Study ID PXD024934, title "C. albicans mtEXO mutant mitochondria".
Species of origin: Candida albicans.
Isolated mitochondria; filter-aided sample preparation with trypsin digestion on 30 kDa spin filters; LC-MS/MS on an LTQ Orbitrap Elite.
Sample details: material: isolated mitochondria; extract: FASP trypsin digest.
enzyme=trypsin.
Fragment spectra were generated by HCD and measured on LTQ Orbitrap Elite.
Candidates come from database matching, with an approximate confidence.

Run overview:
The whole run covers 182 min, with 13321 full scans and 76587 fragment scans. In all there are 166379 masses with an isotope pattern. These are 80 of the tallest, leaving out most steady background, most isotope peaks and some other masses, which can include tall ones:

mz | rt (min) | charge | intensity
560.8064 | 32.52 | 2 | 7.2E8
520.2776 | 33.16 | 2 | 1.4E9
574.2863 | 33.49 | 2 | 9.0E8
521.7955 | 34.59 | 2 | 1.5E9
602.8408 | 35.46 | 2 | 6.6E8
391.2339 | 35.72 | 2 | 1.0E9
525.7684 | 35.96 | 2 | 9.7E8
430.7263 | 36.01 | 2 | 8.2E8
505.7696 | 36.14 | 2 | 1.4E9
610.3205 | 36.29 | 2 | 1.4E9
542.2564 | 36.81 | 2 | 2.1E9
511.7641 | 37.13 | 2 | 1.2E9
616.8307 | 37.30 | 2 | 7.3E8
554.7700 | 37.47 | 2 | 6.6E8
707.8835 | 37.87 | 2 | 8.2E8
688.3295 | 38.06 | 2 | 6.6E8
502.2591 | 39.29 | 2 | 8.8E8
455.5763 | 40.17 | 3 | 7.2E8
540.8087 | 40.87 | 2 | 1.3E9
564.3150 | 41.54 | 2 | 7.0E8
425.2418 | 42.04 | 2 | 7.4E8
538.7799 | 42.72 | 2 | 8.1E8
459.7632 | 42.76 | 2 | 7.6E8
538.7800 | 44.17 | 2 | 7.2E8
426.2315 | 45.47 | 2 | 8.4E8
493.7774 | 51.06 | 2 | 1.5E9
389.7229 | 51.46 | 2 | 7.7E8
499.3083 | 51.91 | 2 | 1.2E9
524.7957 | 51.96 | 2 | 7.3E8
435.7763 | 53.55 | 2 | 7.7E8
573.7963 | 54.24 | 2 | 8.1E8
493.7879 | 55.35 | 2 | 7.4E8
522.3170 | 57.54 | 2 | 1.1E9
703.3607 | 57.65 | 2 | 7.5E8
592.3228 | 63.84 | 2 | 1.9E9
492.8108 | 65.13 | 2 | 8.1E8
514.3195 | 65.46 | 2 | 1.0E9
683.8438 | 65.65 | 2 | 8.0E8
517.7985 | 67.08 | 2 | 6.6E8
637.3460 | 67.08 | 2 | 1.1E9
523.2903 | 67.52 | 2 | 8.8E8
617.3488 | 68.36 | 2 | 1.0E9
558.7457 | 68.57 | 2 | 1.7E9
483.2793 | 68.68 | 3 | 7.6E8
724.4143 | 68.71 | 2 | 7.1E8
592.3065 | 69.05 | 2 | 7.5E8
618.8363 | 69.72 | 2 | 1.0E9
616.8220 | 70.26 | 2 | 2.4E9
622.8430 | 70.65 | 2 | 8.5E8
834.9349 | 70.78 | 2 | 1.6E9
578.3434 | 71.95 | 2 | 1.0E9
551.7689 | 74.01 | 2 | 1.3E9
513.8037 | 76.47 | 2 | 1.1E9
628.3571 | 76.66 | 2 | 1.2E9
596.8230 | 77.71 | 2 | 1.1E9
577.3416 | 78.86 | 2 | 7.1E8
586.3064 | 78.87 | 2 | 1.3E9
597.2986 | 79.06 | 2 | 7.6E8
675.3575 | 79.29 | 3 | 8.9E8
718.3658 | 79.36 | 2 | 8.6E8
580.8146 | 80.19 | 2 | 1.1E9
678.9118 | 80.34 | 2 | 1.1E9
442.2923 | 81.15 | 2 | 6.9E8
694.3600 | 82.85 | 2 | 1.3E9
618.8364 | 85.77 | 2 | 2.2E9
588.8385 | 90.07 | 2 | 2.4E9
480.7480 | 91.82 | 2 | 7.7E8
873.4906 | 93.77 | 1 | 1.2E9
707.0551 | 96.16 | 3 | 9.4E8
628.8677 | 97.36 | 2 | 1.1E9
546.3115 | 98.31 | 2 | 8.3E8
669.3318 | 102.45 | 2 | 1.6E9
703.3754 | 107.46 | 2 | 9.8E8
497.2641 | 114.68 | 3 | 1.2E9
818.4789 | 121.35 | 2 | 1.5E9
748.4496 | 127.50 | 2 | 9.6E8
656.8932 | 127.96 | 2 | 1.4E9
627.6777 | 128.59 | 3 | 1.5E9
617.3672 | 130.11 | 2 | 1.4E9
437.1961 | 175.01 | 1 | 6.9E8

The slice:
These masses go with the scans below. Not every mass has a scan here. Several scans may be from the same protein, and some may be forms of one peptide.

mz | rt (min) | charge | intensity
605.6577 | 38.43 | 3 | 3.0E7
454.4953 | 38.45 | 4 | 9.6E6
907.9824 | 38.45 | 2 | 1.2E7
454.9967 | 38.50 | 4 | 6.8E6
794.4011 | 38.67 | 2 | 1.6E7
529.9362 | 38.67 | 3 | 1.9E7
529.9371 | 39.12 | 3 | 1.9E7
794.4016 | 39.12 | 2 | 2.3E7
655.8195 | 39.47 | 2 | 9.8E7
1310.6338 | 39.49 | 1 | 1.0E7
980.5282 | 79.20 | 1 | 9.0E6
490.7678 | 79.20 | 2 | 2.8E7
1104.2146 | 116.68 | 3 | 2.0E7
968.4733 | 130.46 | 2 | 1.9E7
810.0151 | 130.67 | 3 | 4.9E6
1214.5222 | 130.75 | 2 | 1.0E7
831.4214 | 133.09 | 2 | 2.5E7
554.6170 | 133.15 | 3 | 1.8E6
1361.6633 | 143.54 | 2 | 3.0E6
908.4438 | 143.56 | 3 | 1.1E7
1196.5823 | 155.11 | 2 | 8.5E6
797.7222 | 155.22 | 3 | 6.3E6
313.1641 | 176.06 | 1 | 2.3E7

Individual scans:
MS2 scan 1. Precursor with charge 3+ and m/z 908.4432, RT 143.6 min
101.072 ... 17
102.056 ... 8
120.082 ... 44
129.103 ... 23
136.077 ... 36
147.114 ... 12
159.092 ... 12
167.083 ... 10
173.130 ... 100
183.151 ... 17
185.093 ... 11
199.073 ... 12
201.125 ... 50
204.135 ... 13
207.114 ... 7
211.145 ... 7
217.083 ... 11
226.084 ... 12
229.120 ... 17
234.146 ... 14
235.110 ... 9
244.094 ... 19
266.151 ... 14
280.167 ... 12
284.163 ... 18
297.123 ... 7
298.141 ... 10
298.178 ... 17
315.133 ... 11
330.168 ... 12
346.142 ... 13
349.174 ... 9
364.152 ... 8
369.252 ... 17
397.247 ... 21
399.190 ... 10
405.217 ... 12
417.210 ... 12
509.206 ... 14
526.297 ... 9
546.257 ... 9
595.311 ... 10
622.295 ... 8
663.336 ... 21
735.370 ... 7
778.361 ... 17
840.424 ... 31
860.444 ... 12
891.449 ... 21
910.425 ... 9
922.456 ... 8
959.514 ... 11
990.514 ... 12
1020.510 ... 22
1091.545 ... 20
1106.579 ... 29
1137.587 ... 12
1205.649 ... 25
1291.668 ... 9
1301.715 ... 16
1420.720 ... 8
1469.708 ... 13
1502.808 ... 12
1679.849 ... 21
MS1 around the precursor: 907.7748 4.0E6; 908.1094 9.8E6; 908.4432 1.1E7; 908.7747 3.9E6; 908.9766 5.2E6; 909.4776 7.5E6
Annotation: 147.114 y1, 234.146 y2, 349.174 y3, 778.361 y7, 891.449 y8, 990.514 y9, 1137.587 y10, 1469.708 y13, 1679.849 y15, 840.424 y15^2, 201.125 b2, 330.168 b3, 663.336 b6, 129.103 y1-18, 399.190 b4-18, 546.257 b5-18, 173.130 a2, 183.151 internal PI-28, 199.073 internal ES-18, 207.114 internal SF-28, 211.145 internal PI, 217.083 internal ES, 229.120 internal VE, 235.110 internal SF, 280.167 internal PIS-18, 298.178 internal PIS, 346.142 internal ESF-18, 364.152 internal ESF, 102.056 imm(E), 120.082 imm(F), 136.077 imm(Y)
Best hit: TVESFVESYPISNMFVIDGEKDSK picked at isotope +2 (confident, 99%)
From: Uncharacterized protein (CAALFM_C602530CA, Q5AC28)

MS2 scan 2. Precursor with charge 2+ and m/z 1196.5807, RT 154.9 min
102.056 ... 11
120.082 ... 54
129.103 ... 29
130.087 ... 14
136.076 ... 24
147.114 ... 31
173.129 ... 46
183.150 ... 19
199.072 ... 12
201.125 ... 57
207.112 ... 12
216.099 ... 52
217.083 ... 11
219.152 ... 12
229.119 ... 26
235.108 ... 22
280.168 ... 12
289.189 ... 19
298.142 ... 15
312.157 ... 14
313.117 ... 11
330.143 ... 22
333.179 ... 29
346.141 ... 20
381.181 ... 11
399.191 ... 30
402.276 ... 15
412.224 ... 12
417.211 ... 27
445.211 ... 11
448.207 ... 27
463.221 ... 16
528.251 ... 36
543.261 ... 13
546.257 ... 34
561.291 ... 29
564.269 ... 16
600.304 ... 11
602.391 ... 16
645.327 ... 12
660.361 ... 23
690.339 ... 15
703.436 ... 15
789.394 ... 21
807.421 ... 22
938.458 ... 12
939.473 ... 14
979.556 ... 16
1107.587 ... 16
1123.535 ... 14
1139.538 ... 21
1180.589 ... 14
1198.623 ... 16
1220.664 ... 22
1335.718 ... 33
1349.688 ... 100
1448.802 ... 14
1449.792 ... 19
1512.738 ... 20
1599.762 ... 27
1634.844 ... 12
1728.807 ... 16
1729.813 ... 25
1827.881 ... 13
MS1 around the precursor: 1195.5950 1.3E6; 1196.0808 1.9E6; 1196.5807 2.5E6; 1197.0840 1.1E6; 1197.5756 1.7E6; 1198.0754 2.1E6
Annotation: 147.114 y1, 333.179 y3, 448.207 y4, 561.291 y5, 660.361 y6, 807.421 y7, 938.458 y8, 1349.688 y12, 1512.738 y13, 1599.762 y14, 1728.807 y15, 1827.881 y16, 201.125 b2, 564.269 b5, 1139.538 b10, 129.103 y1-18, 130.087 y1-17, 312.157 b3-18, 399.191 b4-18, 546.257 b5-18, 645.327 b6-18, 173.129 a2, 199.072 internal ES-18, 207.112 internal SF-28, 217.083 internal ES, 229.119 internal VE, 235.108 internal SF, 412.224 internal PISN, 463.221 internal VESF, 543.261 internal PISNM, 102.056 imm(E), 120.082 imm(F), 136.076 imm(Y), 1729.813 y15 13C
Best hit: TVESFVESYPISNMFVIDGEK picked at isotope +1 (confident, 99%)
From: Uncharacterized protein (CAALFM_C602530CA, Q5AC28)

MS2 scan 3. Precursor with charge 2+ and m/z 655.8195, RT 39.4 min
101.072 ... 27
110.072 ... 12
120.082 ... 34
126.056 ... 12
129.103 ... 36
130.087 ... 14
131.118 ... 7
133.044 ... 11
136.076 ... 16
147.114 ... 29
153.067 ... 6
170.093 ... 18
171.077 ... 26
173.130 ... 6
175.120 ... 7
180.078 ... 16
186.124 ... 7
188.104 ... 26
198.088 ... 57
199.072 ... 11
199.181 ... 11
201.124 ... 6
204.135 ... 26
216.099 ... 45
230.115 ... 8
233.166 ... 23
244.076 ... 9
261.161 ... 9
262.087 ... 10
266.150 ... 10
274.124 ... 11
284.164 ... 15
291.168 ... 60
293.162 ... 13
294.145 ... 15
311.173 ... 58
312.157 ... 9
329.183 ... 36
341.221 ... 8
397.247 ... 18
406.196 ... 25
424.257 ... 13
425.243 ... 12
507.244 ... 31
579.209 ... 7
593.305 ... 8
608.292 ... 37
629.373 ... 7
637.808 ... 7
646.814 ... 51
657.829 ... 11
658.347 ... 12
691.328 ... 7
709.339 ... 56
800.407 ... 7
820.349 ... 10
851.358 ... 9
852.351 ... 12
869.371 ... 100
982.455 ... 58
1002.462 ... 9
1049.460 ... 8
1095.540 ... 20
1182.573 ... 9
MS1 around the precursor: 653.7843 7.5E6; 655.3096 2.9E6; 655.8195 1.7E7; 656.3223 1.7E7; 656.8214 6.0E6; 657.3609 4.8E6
Annotation: 147.114 y1, 204.135 y2, 291.168 y3, 406.196 y4, 507.244 y5, 608.292 y6, 709.339 y7, 869.371 y8, 982.455 y9, 1095.540 y10, 1182.573 y11, 216.099 b2, 329.183 b3, 129.103 y1-18, 130.087 y1-17, 186.124 y2-18, 691.328 y7-18, 851.358 y8-18, 852.351 y8-17, 198.088 b2-18, 199.072 b2-17, 311.173 b3-18, 312.157 b3-17, 424.257 b4-18, 425.243 b4-17, 1002.462 b9-18, 101.072 a1, 188.104 a2, 646.814 precursor-18^2, 173.130 internal SI-28, 201.124 internal SI, 244.076 internal C(cam)T-18, 262.087 internal C(cam)T, 274.124 internal IC(cam), 133.044 imm(C(cam))
Best hit: QSIIC(cam)TTTDSGK (confident, 99%)
From: Uncharacterized protein (CAALFM_C602530CA, Q5AC28)

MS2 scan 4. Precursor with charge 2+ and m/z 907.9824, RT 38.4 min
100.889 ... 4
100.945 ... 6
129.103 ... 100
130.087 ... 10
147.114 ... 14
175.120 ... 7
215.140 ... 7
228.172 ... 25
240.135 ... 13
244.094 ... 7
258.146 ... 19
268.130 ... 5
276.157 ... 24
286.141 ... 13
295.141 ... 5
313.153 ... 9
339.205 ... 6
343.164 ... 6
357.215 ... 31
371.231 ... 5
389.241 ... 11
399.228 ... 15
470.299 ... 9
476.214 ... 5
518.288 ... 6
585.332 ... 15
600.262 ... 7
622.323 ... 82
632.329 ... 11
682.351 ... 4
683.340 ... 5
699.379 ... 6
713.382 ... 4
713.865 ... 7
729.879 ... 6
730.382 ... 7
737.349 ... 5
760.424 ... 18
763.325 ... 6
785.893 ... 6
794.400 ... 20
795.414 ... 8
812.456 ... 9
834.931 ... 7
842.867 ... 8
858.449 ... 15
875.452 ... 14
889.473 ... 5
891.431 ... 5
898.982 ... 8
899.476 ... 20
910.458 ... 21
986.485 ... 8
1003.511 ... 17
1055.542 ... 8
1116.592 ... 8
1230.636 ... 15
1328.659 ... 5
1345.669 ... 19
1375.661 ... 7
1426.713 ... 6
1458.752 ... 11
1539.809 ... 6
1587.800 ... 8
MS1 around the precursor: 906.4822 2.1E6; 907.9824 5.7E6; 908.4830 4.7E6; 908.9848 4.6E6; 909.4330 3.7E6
Annotation: 147.114 y1, 276.157 y2, 389.241 y3, 518.288 y4, 632.329 y5, 760.424 y6, 875.452 y7, 1003.511 y8, 1116.592 y9, 1230.636 y10, 1345.669 y11, 1458.752 y12, 729.879 y12^2, 1587.800 y13, 794.400 y13^2, 858.449 y14^2, 228.172 b2, 357.215 b3, 470.299 b4, 585.332 b5, 812.456 b7, 1055.542 b9, 1426.713 b12, 713.865 b12^2, 1539.809 b13, 834.931 b14^2, 129.103 y1-18, 130.087 y1-17, 258.146 y2-18, 371.231 y3-18, 986.485 y8-17, 785.893 y13-17^2, 339.205 b3-18, 898.982 precursor-18^2, 899.476 precursor-17^2, 244.094 internal QD, 343.164 internal IDN, 730.382 y12^2 13C
Best hit: VKEIDNIQDKNEIEK (confident, 99%)
From: Uncharacterized protein (CAALFM_C602530CA, Q5AC28)

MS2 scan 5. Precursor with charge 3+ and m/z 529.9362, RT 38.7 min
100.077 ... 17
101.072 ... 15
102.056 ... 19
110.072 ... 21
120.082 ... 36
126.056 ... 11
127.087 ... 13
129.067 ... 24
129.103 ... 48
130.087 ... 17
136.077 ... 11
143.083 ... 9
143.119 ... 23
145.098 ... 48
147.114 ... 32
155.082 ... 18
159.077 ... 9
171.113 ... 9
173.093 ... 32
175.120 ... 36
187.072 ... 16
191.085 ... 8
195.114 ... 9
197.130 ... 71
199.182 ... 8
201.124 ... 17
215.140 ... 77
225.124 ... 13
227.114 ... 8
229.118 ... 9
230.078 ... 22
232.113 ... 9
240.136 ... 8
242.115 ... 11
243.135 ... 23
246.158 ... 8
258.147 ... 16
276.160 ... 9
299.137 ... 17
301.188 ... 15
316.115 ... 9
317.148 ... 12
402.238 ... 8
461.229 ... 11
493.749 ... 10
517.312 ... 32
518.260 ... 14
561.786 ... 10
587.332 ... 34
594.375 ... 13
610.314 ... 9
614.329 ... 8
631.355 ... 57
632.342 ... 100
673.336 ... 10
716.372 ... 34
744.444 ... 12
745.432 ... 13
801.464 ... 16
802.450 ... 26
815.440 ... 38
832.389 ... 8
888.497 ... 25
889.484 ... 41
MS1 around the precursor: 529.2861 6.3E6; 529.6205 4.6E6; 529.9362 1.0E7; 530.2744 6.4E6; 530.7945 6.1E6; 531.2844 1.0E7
Compared with scan 4, this peptide measures about 227.16 Da lighter. Recurring here: scan 4's y1 and y2. Shifted by that mass: that scan's b4 to 243.135 (b2 here).
Annotation: 147.114 y1, 276.160 y2, 673.336 y11^2, 243.135 b2, 129.103 y1-18, 130.087 y1-17, 258.147 y2-18, 493.749 y8-17^2, 225.124 b2-18, 102.056 a1, 215.140 a2, 101.072 imm(Q)
Best hit: EIDNIQDKNEIEK (fairly confident, 90%)
From: Uncharacterized protein (CAALFM_C602530CA, Q5AC28)

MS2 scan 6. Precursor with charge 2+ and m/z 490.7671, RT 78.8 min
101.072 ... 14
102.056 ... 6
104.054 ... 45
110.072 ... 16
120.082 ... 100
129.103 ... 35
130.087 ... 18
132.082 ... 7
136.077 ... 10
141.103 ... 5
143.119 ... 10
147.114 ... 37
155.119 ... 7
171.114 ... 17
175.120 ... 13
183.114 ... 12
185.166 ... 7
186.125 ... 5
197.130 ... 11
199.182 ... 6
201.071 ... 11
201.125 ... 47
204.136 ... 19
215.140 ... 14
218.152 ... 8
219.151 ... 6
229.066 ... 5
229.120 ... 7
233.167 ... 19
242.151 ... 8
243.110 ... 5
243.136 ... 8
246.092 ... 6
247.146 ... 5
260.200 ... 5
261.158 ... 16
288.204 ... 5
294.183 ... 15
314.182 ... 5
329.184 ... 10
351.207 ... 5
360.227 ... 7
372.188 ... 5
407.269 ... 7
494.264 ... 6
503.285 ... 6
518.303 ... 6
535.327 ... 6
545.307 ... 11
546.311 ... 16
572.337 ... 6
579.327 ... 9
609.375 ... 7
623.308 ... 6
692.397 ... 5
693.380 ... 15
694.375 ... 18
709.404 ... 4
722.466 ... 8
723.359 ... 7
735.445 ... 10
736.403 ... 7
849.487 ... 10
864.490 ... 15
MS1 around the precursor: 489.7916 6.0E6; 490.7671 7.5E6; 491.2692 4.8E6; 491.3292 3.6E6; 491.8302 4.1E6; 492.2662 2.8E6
Annotation: 147.114 y1, 294.183 y2, 407.269 y3, 535.327 y4, 735.445 y6, 849.487 y7, 246.092 b2, 129.103 y1-18, 130.087 y1-17, 518.303 y4-17, 229.066 b2-17, 329.184 internal SIQ, 101.072 imm(Q), 104.054 imm(M), 120.082 imm(F)
Best hit: MNSIQLFK (confident, 99%)
From: Uncharacterized protein (CAALFM_C602530CA, Q5AC28)

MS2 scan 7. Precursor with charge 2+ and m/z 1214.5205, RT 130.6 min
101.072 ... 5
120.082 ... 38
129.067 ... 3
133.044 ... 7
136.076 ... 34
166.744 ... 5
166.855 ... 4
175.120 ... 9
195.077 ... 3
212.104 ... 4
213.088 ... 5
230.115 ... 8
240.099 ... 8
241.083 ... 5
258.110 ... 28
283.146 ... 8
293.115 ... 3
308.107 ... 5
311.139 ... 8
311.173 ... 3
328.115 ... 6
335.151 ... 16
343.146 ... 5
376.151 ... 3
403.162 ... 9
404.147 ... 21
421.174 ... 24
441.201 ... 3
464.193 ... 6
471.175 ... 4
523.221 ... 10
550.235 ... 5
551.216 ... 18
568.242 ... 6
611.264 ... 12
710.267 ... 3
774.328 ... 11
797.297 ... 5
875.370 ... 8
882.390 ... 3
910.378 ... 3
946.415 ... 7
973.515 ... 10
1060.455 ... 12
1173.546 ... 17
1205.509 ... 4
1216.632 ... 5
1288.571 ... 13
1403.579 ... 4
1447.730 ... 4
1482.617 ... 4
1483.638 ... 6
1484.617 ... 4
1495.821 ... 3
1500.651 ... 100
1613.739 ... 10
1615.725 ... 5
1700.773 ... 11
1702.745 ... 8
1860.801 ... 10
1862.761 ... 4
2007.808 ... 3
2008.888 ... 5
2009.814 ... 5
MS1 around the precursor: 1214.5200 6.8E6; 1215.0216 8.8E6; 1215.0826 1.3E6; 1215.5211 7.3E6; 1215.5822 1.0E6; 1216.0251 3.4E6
Annotation: 175.120 y1, 335.151 y2, 464.193 y3, 611.264 y4, 774.328 y5, 875.370 y6, 946.415 y7, 1060.455 y8, 1173.546 y9, 1288.571 y10, 1500.651 y12, 1613.739 y13, 1700.773 y14, 1860.801 y15, 258.110 b2, 421.174 b3, 568.242 b4, 1482.617 b12, 1483.638 y12-17, 240.099 b2-18, 241.083 b2-17, 403.162 b3-18, 404.147 b3-17, 550.235 b4-18, 551.216 b4-17, 710.267 b5-18, 797.297 b6-18, 910.378 b7-18, 101.072 a1, 230.115 a2, 1205.509 precursor-18^2, 213.088 internal PD, 283.146 internal YF-28, 293.115 internal EY, 308.107 internal FC(cam), 311.139 internal YF, 328.115 internal PDD, 441.201 internal LPDD, 471.175 internal YFC(cam), 120.082 imm(F), 133.044 imm(C(cam)), 136.076 imm(Y)
Best hit: QEYFC(cam)SLPDDINATYFEC(cam)R (confident, 99%)
From: Uncharacterized protein (CAALFM_C602530CA, Q5AC28)

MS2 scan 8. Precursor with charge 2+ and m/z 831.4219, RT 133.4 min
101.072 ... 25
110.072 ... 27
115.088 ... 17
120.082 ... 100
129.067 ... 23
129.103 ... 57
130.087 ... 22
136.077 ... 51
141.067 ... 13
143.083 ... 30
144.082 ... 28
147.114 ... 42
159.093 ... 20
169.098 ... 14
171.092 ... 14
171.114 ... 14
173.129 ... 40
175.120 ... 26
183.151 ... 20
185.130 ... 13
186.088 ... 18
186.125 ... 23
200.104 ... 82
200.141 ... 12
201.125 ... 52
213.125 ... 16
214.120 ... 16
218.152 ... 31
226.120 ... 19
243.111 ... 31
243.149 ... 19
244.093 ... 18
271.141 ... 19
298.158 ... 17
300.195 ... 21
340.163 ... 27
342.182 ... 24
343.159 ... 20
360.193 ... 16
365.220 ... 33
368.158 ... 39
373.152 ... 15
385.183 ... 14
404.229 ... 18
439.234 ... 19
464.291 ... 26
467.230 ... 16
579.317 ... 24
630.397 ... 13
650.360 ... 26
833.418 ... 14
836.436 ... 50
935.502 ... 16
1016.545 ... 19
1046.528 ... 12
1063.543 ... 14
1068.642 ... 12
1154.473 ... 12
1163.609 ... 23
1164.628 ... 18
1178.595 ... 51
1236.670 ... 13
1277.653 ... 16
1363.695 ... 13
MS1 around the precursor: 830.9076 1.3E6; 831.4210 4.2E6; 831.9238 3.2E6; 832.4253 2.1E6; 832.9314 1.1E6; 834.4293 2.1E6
Annotation: 147.114 y1, 218.152 y2, 365.220 y3, 464.291 y4, 579.317 y5, 650.360 y6, 836.436 y7, 935.502 y8, 1178.595 y10, 1277.653 y11, 143.083 b2, 200.104 b3, 271.141 b4, 385.183 b5, 129.103 y1-18, 130.087 y1-17, 200.141 y2-18, 201.125 y2-17, 1046.528 y9-17, 368.158 b5-17, 467.230 b6-17, 115.088 a2, 243.149 a4, 129.067 internal AG, 186.088 internal AN, 186.125 internal NV-28, 214.120 internal NV, 243.111 internal GAN, 244.093 internal DQ, 342.182 internal GANV, 373.152 internal WAD, 101.072 imm(Q), 120.082 imm(F), 159.093 imm(W)
Best hit: AAGANVDQVWADVFAK (confident, 99%)
From: Large ribosomal subunit protein P1B (RPP1B, Q9HFQ6)

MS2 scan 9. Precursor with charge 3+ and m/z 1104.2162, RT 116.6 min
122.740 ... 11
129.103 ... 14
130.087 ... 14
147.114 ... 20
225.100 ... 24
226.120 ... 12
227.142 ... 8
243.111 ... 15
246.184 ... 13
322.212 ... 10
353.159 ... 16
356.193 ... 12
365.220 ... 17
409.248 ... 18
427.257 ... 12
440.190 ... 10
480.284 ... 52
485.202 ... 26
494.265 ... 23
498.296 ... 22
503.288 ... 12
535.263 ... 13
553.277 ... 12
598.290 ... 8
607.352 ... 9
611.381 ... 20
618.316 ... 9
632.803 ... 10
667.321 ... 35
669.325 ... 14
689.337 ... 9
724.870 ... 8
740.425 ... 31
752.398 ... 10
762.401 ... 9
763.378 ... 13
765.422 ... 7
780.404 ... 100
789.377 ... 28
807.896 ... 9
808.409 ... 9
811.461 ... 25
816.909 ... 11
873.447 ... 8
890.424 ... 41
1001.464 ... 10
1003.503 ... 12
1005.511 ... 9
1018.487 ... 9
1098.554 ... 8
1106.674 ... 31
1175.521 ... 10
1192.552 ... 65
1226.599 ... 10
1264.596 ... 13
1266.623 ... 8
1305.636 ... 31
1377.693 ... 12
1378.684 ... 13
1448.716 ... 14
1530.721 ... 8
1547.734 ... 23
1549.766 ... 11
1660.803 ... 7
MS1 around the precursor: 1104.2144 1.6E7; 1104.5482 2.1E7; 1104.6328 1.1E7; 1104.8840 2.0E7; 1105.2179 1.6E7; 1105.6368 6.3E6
Annotation: 147.114 y1, 246.184 y2, 503.288 y4, 618.316 y5, 789.377 y7, 890.424 y8, 1018.487 y9, 1192.552 y11, 1305.636 y12, 1547.734 y14, 1660.803 y15, 225.100 b2, 353.159 b3, 440.190 b4, 553.277 b5, 667.321 b6, 780.404 b7, 1005.511 b9, 1264.596 b12, 632.803 b12^2, 1377.693 b13, 689.337 b13^2, 1448.716 b14, 724.870 b14^2, 1549.766 b15, 1003.503 b19^2, 129.103 y1-18, 130.087 y1-17, 1001.464 y9-17, 1175.521 y11-17, 1530.721 y14-17, 535.263 b5-18, 762.401 b7-18, 763.378 b7-17, 494.265 b9-18^2, 816.909 b16-18^2, 873.447 b17-18^2, 1098.554 precursor-17^3, 226.120 internal PQ, 243.111 internal NQ, 356.193 internal LNQ, 485.202 internal PQGSD, 598.290 internal PQGSDI
Best hit: SHQSLNLPQGSDIATTLNQLSSQTGNDQEVK (confident, 99%)
From: Uncharacterized protein (CAALFM_C602530CA, Q5AC28)

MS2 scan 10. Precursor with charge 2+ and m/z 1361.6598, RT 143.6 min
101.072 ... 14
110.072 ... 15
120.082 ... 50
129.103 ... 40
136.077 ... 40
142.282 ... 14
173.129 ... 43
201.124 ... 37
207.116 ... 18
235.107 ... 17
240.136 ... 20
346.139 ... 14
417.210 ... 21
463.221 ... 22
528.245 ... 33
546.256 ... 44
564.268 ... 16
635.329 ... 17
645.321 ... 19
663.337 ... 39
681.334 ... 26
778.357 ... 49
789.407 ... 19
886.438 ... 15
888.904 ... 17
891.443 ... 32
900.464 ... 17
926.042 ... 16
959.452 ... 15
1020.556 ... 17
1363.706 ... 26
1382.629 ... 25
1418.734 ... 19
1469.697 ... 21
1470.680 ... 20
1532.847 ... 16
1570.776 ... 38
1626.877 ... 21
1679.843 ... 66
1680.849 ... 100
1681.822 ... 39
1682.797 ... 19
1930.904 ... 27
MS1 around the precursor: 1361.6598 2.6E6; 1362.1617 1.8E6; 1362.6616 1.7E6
Annotation: 778.357 y7, 891.443 y8, 1469.697 y13, 1679.843 y15, 201.124 b2, 564.268 b5, 663.337 b6, 129.103 y1-18, 546.256 b5-18, 645.321 b6-18, 173.129 a2, 463.221 internal VESF, 120.082 imm(F), 136.077 imm(Y), 1680.849 y15 13C
Best hit: TVESFVESYPISNMFVIDGEKDSK picked at isotope +1 (fairly confident, 90%)
From: Uncharacterized protein (CAALFM_C602530CA, Q5AC28)

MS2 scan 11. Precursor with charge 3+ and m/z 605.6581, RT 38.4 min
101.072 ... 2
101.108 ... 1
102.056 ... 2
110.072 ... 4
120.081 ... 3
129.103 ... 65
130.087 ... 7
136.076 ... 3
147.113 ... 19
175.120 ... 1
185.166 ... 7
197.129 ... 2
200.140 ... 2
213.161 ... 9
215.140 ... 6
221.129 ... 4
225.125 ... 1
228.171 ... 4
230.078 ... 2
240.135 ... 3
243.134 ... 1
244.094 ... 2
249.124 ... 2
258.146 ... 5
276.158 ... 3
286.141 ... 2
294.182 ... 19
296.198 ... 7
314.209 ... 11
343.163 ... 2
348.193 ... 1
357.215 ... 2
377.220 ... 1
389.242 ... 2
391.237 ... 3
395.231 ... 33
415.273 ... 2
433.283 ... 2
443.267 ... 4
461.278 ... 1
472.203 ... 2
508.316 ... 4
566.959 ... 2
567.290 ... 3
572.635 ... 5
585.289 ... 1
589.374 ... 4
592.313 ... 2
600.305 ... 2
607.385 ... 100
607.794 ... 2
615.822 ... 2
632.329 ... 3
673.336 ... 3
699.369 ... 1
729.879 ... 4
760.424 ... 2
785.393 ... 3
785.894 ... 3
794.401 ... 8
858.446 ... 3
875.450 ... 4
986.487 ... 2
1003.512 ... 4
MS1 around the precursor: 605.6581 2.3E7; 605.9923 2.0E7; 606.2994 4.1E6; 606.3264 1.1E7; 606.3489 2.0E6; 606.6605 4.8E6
Same neutral mass as scan 4, at another charge and at about the same time. The peaks in common include that scan's y3, y5, y6, y7, y8, y12^2, y13^2 and y14^2.
Annotation: 147.113 y1, 276.158 y2, 389.242 y3, 632.329 y5, 760.424 y6, 875.450 y7, 1003.512 y8, 615.822 y10^2, 673.336 y11^2, 729.879 y12^2, 794.401 y13^2, 858.446 y14^2, 572.635 y14^3, 228.171 b2, 357.215 b3, 699.369 b6, 129.103 y1-18, 130.087 y1-17, 258.146 y2-18, 986.487 y8-17, 785.393 y13-18^2, 785.894 y13-17^2, 343.163 internal IDN, 472.203 internal EIDN, 101.072 imm(Q), 101.108 imm(K), 102.056 imm(E)
Best hit: VKEIDNIQDKNEIEK (confident, 99%)
From: Uncharacterized protein (CAALFM_C602530CA, Q5AC28)

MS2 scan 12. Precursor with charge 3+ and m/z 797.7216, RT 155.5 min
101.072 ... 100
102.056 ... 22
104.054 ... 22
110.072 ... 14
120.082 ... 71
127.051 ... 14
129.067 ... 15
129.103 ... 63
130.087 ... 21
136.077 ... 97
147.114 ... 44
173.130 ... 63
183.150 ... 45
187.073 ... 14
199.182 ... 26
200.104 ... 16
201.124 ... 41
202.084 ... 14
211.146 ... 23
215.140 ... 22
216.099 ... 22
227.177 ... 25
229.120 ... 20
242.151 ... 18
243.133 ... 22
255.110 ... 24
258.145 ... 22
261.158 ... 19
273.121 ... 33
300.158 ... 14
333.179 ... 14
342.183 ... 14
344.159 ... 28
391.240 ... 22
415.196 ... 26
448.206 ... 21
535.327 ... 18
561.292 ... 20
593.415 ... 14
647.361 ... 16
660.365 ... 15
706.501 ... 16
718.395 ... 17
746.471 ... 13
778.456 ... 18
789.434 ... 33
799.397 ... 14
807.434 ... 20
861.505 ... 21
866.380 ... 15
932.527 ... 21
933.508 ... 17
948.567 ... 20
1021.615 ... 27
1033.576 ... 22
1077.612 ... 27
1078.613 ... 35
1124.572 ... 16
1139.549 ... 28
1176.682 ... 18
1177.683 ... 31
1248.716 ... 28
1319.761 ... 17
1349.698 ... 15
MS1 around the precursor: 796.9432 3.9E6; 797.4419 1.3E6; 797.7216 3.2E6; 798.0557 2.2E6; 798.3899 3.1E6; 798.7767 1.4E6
Annotation: 147.114 y1, 333.179 y3, 448.206 y4, 561.292 y5, 660.365 y6, 807.434 y7, 1139.549 y10, 1349.698 y12, 201.124 b2, 129.103 y1-18, 130.087 y1-17, 258.145 y2-18, 789.434 y7-18, 173.130 a2, 102.056 imm(E), 104.054 imm(M), 120.082 imm(F), 136.077 imm(Y)
Best hit: TVESFVESYPISNMFVIDGEK (fairly confident, 90%)
From: Uncharacterized protein (CAALFM_C602530CA, Q5AC28)

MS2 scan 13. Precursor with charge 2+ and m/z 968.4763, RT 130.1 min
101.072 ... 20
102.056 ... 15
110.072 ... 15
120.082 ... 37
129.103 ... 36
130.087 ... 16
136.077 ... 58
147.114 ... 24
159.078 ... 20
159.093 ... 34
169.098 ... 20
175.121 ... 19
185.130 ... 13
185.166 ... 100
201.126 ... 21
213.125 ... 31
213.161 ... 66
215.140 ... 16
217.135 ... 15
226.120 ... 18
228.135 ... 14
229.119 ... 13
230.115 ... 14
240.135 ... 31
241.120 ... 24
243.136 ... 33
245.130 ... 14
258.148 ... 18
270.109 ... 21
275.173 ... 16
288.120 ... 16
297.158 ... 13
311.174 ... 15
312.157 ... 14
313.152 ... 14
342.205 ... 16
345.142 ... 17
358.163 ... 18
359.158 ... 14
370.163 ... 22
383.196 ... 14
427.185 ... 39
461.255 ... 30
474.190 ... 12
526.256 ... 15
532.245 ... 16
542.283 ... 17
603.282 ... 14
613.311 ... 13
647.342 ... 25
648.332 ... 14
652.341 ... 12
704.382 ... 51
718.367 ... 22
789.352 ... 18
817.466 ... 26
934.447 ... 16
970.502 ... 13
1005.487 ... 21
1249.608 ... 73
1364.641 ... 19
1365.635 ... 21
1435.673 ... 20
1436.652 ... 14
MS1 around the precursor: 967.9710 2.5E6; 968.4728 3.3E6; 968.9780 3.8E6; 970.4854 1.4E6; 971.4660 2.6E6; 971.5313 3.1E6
Annotation: none
Best hit: none found
Seems to contain ions of: VLESAADPFATDAWWQK (2+), giving 147.114 y1, 213.161 b2, 275.173 y2, 342.205 b3, 718.367 y5, 934.447 y7, 1249.608 y10, 1435.673 y12

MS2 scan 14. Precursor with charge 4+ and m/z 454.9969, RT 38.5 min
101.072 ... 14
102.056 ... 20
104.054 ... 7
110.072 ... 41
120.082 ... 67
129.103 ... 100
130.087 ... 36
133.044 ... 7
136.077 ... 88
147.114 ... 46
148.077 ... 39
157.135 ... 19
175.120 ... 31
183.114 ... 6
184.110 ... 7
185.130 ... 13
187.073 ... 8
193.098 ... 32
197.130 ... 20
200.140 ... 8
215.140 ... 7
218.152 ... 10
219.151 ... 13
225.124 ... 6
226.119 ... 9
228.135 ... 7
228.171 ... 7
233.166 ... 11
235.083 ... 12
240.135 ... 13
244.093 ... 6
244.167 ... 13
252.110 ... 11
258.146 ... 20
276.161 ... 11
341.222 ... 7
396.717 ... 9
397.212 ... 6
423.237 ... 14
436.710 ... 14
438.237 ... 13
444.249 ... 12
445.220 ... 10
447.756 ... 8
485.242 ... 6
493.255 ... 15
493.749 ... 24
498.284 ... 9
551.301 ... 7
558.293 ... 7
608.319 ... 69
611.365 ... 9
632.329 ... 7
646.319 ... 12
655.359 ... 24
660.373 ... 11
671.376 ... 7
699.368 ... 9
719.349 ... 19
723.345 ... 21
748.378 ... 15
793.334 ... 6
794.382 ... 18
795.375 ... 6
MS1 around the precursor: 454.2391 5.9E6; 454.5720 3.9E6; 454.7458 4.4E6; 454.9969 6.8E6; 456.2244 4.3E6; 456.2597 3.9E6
Annotation: 147.114 y1, 276.161 y2, 632.329 y5, 228.171 b2, 699.368 b6, 129.103 y1-18, 130.087 y1-17, 258.146 y2-18, 493.255 y8-18^2, 493.749 y8-17^2, 671.376 a6, 101.072 imm(Q), 102.056 imm(E)
Best hit: VKEIDNIQDKNEIEK picked at isotope +2 (fairly confident, 85%)
From: Uncharacterized protein (CAALFM_C602530CA, Q5AC28)

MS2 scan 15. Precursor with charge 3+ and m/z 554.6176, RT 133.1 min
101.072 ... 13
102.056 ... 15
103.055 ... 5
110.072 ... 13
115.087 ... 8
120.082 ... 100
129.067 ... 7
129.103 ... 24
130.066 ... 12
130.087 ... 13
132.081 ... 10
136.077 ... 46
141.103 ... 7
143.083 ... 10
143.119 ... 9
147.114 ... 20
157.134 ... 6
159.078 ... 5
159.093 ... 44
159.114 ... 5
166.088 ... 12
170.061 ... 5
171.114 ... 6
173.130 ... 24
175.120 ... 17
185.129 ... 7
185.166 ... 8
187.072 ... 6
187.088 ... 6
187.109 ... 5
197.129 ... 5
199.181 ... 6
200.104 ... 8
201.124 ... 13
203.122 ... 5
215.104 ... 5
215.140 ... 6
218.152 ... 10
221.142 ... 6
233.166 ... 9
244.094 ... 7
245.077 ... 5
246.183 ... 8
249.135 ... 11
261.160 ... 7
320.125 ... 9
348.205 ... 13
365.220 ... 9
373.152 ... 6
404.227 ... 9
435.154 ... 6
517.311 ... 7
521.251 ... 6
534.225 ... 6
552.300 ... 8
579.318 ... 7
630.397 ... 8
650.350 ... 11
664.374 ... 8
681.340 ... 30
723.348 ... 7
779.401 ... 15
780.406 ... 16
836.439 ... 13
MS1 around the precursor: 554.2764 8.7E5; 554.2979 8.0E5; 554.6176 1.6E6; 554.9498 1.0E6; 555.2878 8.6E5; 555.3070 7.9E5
Same neutral mass as scan 8, in a different charge state and at about the same time. Recurring here: that scan's b2, b3, y1, y2, y3, y5, y6 and y7.
Annotation: 147.114 y1, 218.152 y2, 365.220 y3, 579.318 y5, 650.350 y6, 836.439 y7, 143.083 b2, 200.104 b3, 129.103 y1-18, 130.087 y1-17, 201.124 y2-17, 115.087 a2, 373.152 internal WAD, 101.072 imm(Q), 120.082 imm(F), 159.093 imm(W)
Best hit: AAGANVDQVWADVFAK (confident, 99%)
From: Large ribosomal subunit protein P1B (RPP1B, Q9HFQ6)

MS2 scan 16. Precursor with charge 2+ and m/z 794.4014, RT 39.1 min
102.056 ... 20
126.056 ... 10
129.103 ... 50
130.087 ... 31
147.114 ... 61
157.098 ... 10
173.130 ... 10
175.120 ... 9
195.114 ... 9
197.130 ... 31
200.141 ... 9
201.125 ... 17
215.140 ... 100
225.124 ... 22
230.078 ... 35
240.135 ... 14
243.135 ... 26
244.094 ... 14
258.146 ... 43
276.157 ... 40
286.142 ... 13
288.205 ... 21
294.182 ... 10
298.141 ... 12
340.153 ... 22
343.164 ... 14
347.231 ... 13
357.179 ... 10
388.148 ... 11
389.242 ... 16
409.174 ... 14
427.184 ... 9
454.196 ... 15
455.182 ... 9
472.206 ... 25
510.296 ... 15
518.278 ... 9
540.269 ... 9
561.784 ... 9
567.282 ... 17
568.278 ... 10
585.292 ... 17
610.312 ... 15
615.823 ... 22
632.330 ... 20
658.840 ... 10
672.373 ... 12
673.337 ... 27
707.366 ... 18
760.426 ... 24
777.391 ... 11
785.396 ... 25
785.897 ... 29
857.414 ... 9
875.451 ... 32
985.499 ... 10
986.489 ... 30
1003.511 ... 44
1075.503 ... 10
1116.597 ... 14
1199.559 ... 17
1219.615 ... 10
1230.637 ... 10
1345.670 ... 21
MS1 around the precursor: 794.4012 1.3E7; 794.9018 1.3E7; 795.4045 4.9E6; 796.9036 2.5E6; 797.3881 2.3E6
The same neutral mass as scan 5, at another charge and at about the same time. Shared peaks include that scan's b2, y1, y2 and y11^2.
Annotation: 147.114 y1, 276.157 y2, 389.242 y3, 632.330 y5, 760.426 y6, 875.451 y7, 1003.511 y8, 1116.597 y9, 1230.637 y10, 615.823 y10^2, 1345.670 y11, 673.337 y11^2, 243.135 b2, 472.206 b4, 585.292 b5, 1199.559 b10, 129.103 y1-18, 130.087 y1-17, 258.146 y2-18, 985.499 y8-18, 986.489 y8-17, 225.124 b2-18, 340.153 b3-18, 454.196 b4-18, 455.182 b4-17, 567.282 b5-18, 102.056 a1, 215.140 a2, 785.396 precursor-18^2, 230.078 internal DN, 244.094 internal QD, 343.164 internal IDN, 357.179 internal IQD, 785.897 precursor-18^2 13C
Best hit: EIDNIQDKNEIEK (confident, 99%)
From: Uncharacterized protein (CAALFM_C602530CA, Q5AC28)

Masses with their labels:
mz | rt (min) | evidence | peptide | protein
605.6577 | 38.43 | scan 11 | VKEIDNIQDKNEIEK | Uncharacterized protein (Q5AC28)
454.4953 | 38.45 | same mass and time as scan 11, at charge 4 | VKEIDNIQDKNEIEK | Uncharacterized protein (Q5AC28)
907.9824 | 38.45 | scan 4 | VKEIDNIQDKNEIEK | Uncharacterized protein (Q5AC28)
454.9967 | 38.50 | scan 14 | VKEIDNIQDKNEIEK picked at isotope +2 | Uncharacterized protein (Q5AC28)
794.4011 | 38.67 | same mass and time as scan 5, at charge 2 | EIDNIQDKNEIEK | Uncharacterized protein (Q5AC28)
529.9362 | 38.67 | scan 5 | EIDNIQDKNEIEK | Uncharacterized protein (Q5AC28)
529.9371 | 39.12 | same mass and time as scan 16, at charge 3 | EIDNIQDKNEIEK | Uncharacterized protein (Q5AC28)
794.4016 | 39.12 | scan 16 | EIDNIQDKNEIEK | Uncharacterized protein (Q5AC28)
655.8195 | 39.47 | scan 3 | QSIIC(cam)TTTDSGK | Uncharacterized protein (Q5AC28)
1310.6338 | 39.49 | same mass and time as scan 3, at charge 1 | QSIIC(cam)TTTDSGK | Uncharacterized protein (Q5AC28)
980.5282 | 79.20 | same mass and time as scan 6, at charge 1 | MNSIQLFK | Uncharacterized protein (Q5AC28)
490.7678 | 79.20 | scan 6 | MNSIQLFK | Uncharacterized protein (Q5AC28)
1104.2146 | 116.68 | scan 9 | SHQSLNLPQGSDIATTLNQLSSQTGNDQEVK | Uncharacterized protein (Q5AC28)
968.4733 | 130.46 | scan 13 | no label | -
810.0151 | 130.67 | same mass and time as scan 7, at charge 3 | QEYFC(cam)SLPDDINATYFEC(cam)R | Uncharacterized protein (Q5AC28)
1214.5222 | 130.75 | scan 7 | QEYFC(cam)SLPDDINATYFEC(cam)R | Uncharacterized protein (Q5AC28)
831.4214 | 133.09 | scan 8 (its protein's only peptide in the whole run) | AAGANVDQVWADVFAK | RPP1B (rests on one peptide)
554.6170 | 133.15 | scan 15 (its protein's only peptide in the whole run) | AAGANVDQVWADVFAK | RPP1B (rests on one peptide)
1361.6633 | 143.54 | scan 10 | TVESFVESYPISNMFVIDGEKDSK picked at isotope +1 | Uncharacterized protein (Q5AC28)
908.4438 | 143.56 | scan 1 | TVESFVESYPISNMFVIDGEKDSK picked at isotope +2 | Uncharacterized protein (Q5AC28)
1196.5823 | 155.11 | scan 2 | TVESFVESYPISNMFVIDGEK picked at isotope +1 | Uncharacterized protein (Q5AC28)
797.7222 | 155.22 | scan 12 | TVESFVESYPISNMFVIDGEK | Uncharacterized protein (Q5AC28)
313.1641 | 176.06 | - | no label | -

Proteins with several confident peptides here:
- Scans 1, 2, 3, 4, 5, 6, 7, 9, 10, 11, 12, 14 and 16: 8 peptides of Uncharacterized protein (CAALFM_C602530CA, Q5AC28). These scans cover residues 29-110, 117-124 and 129-147 of its 150 residues.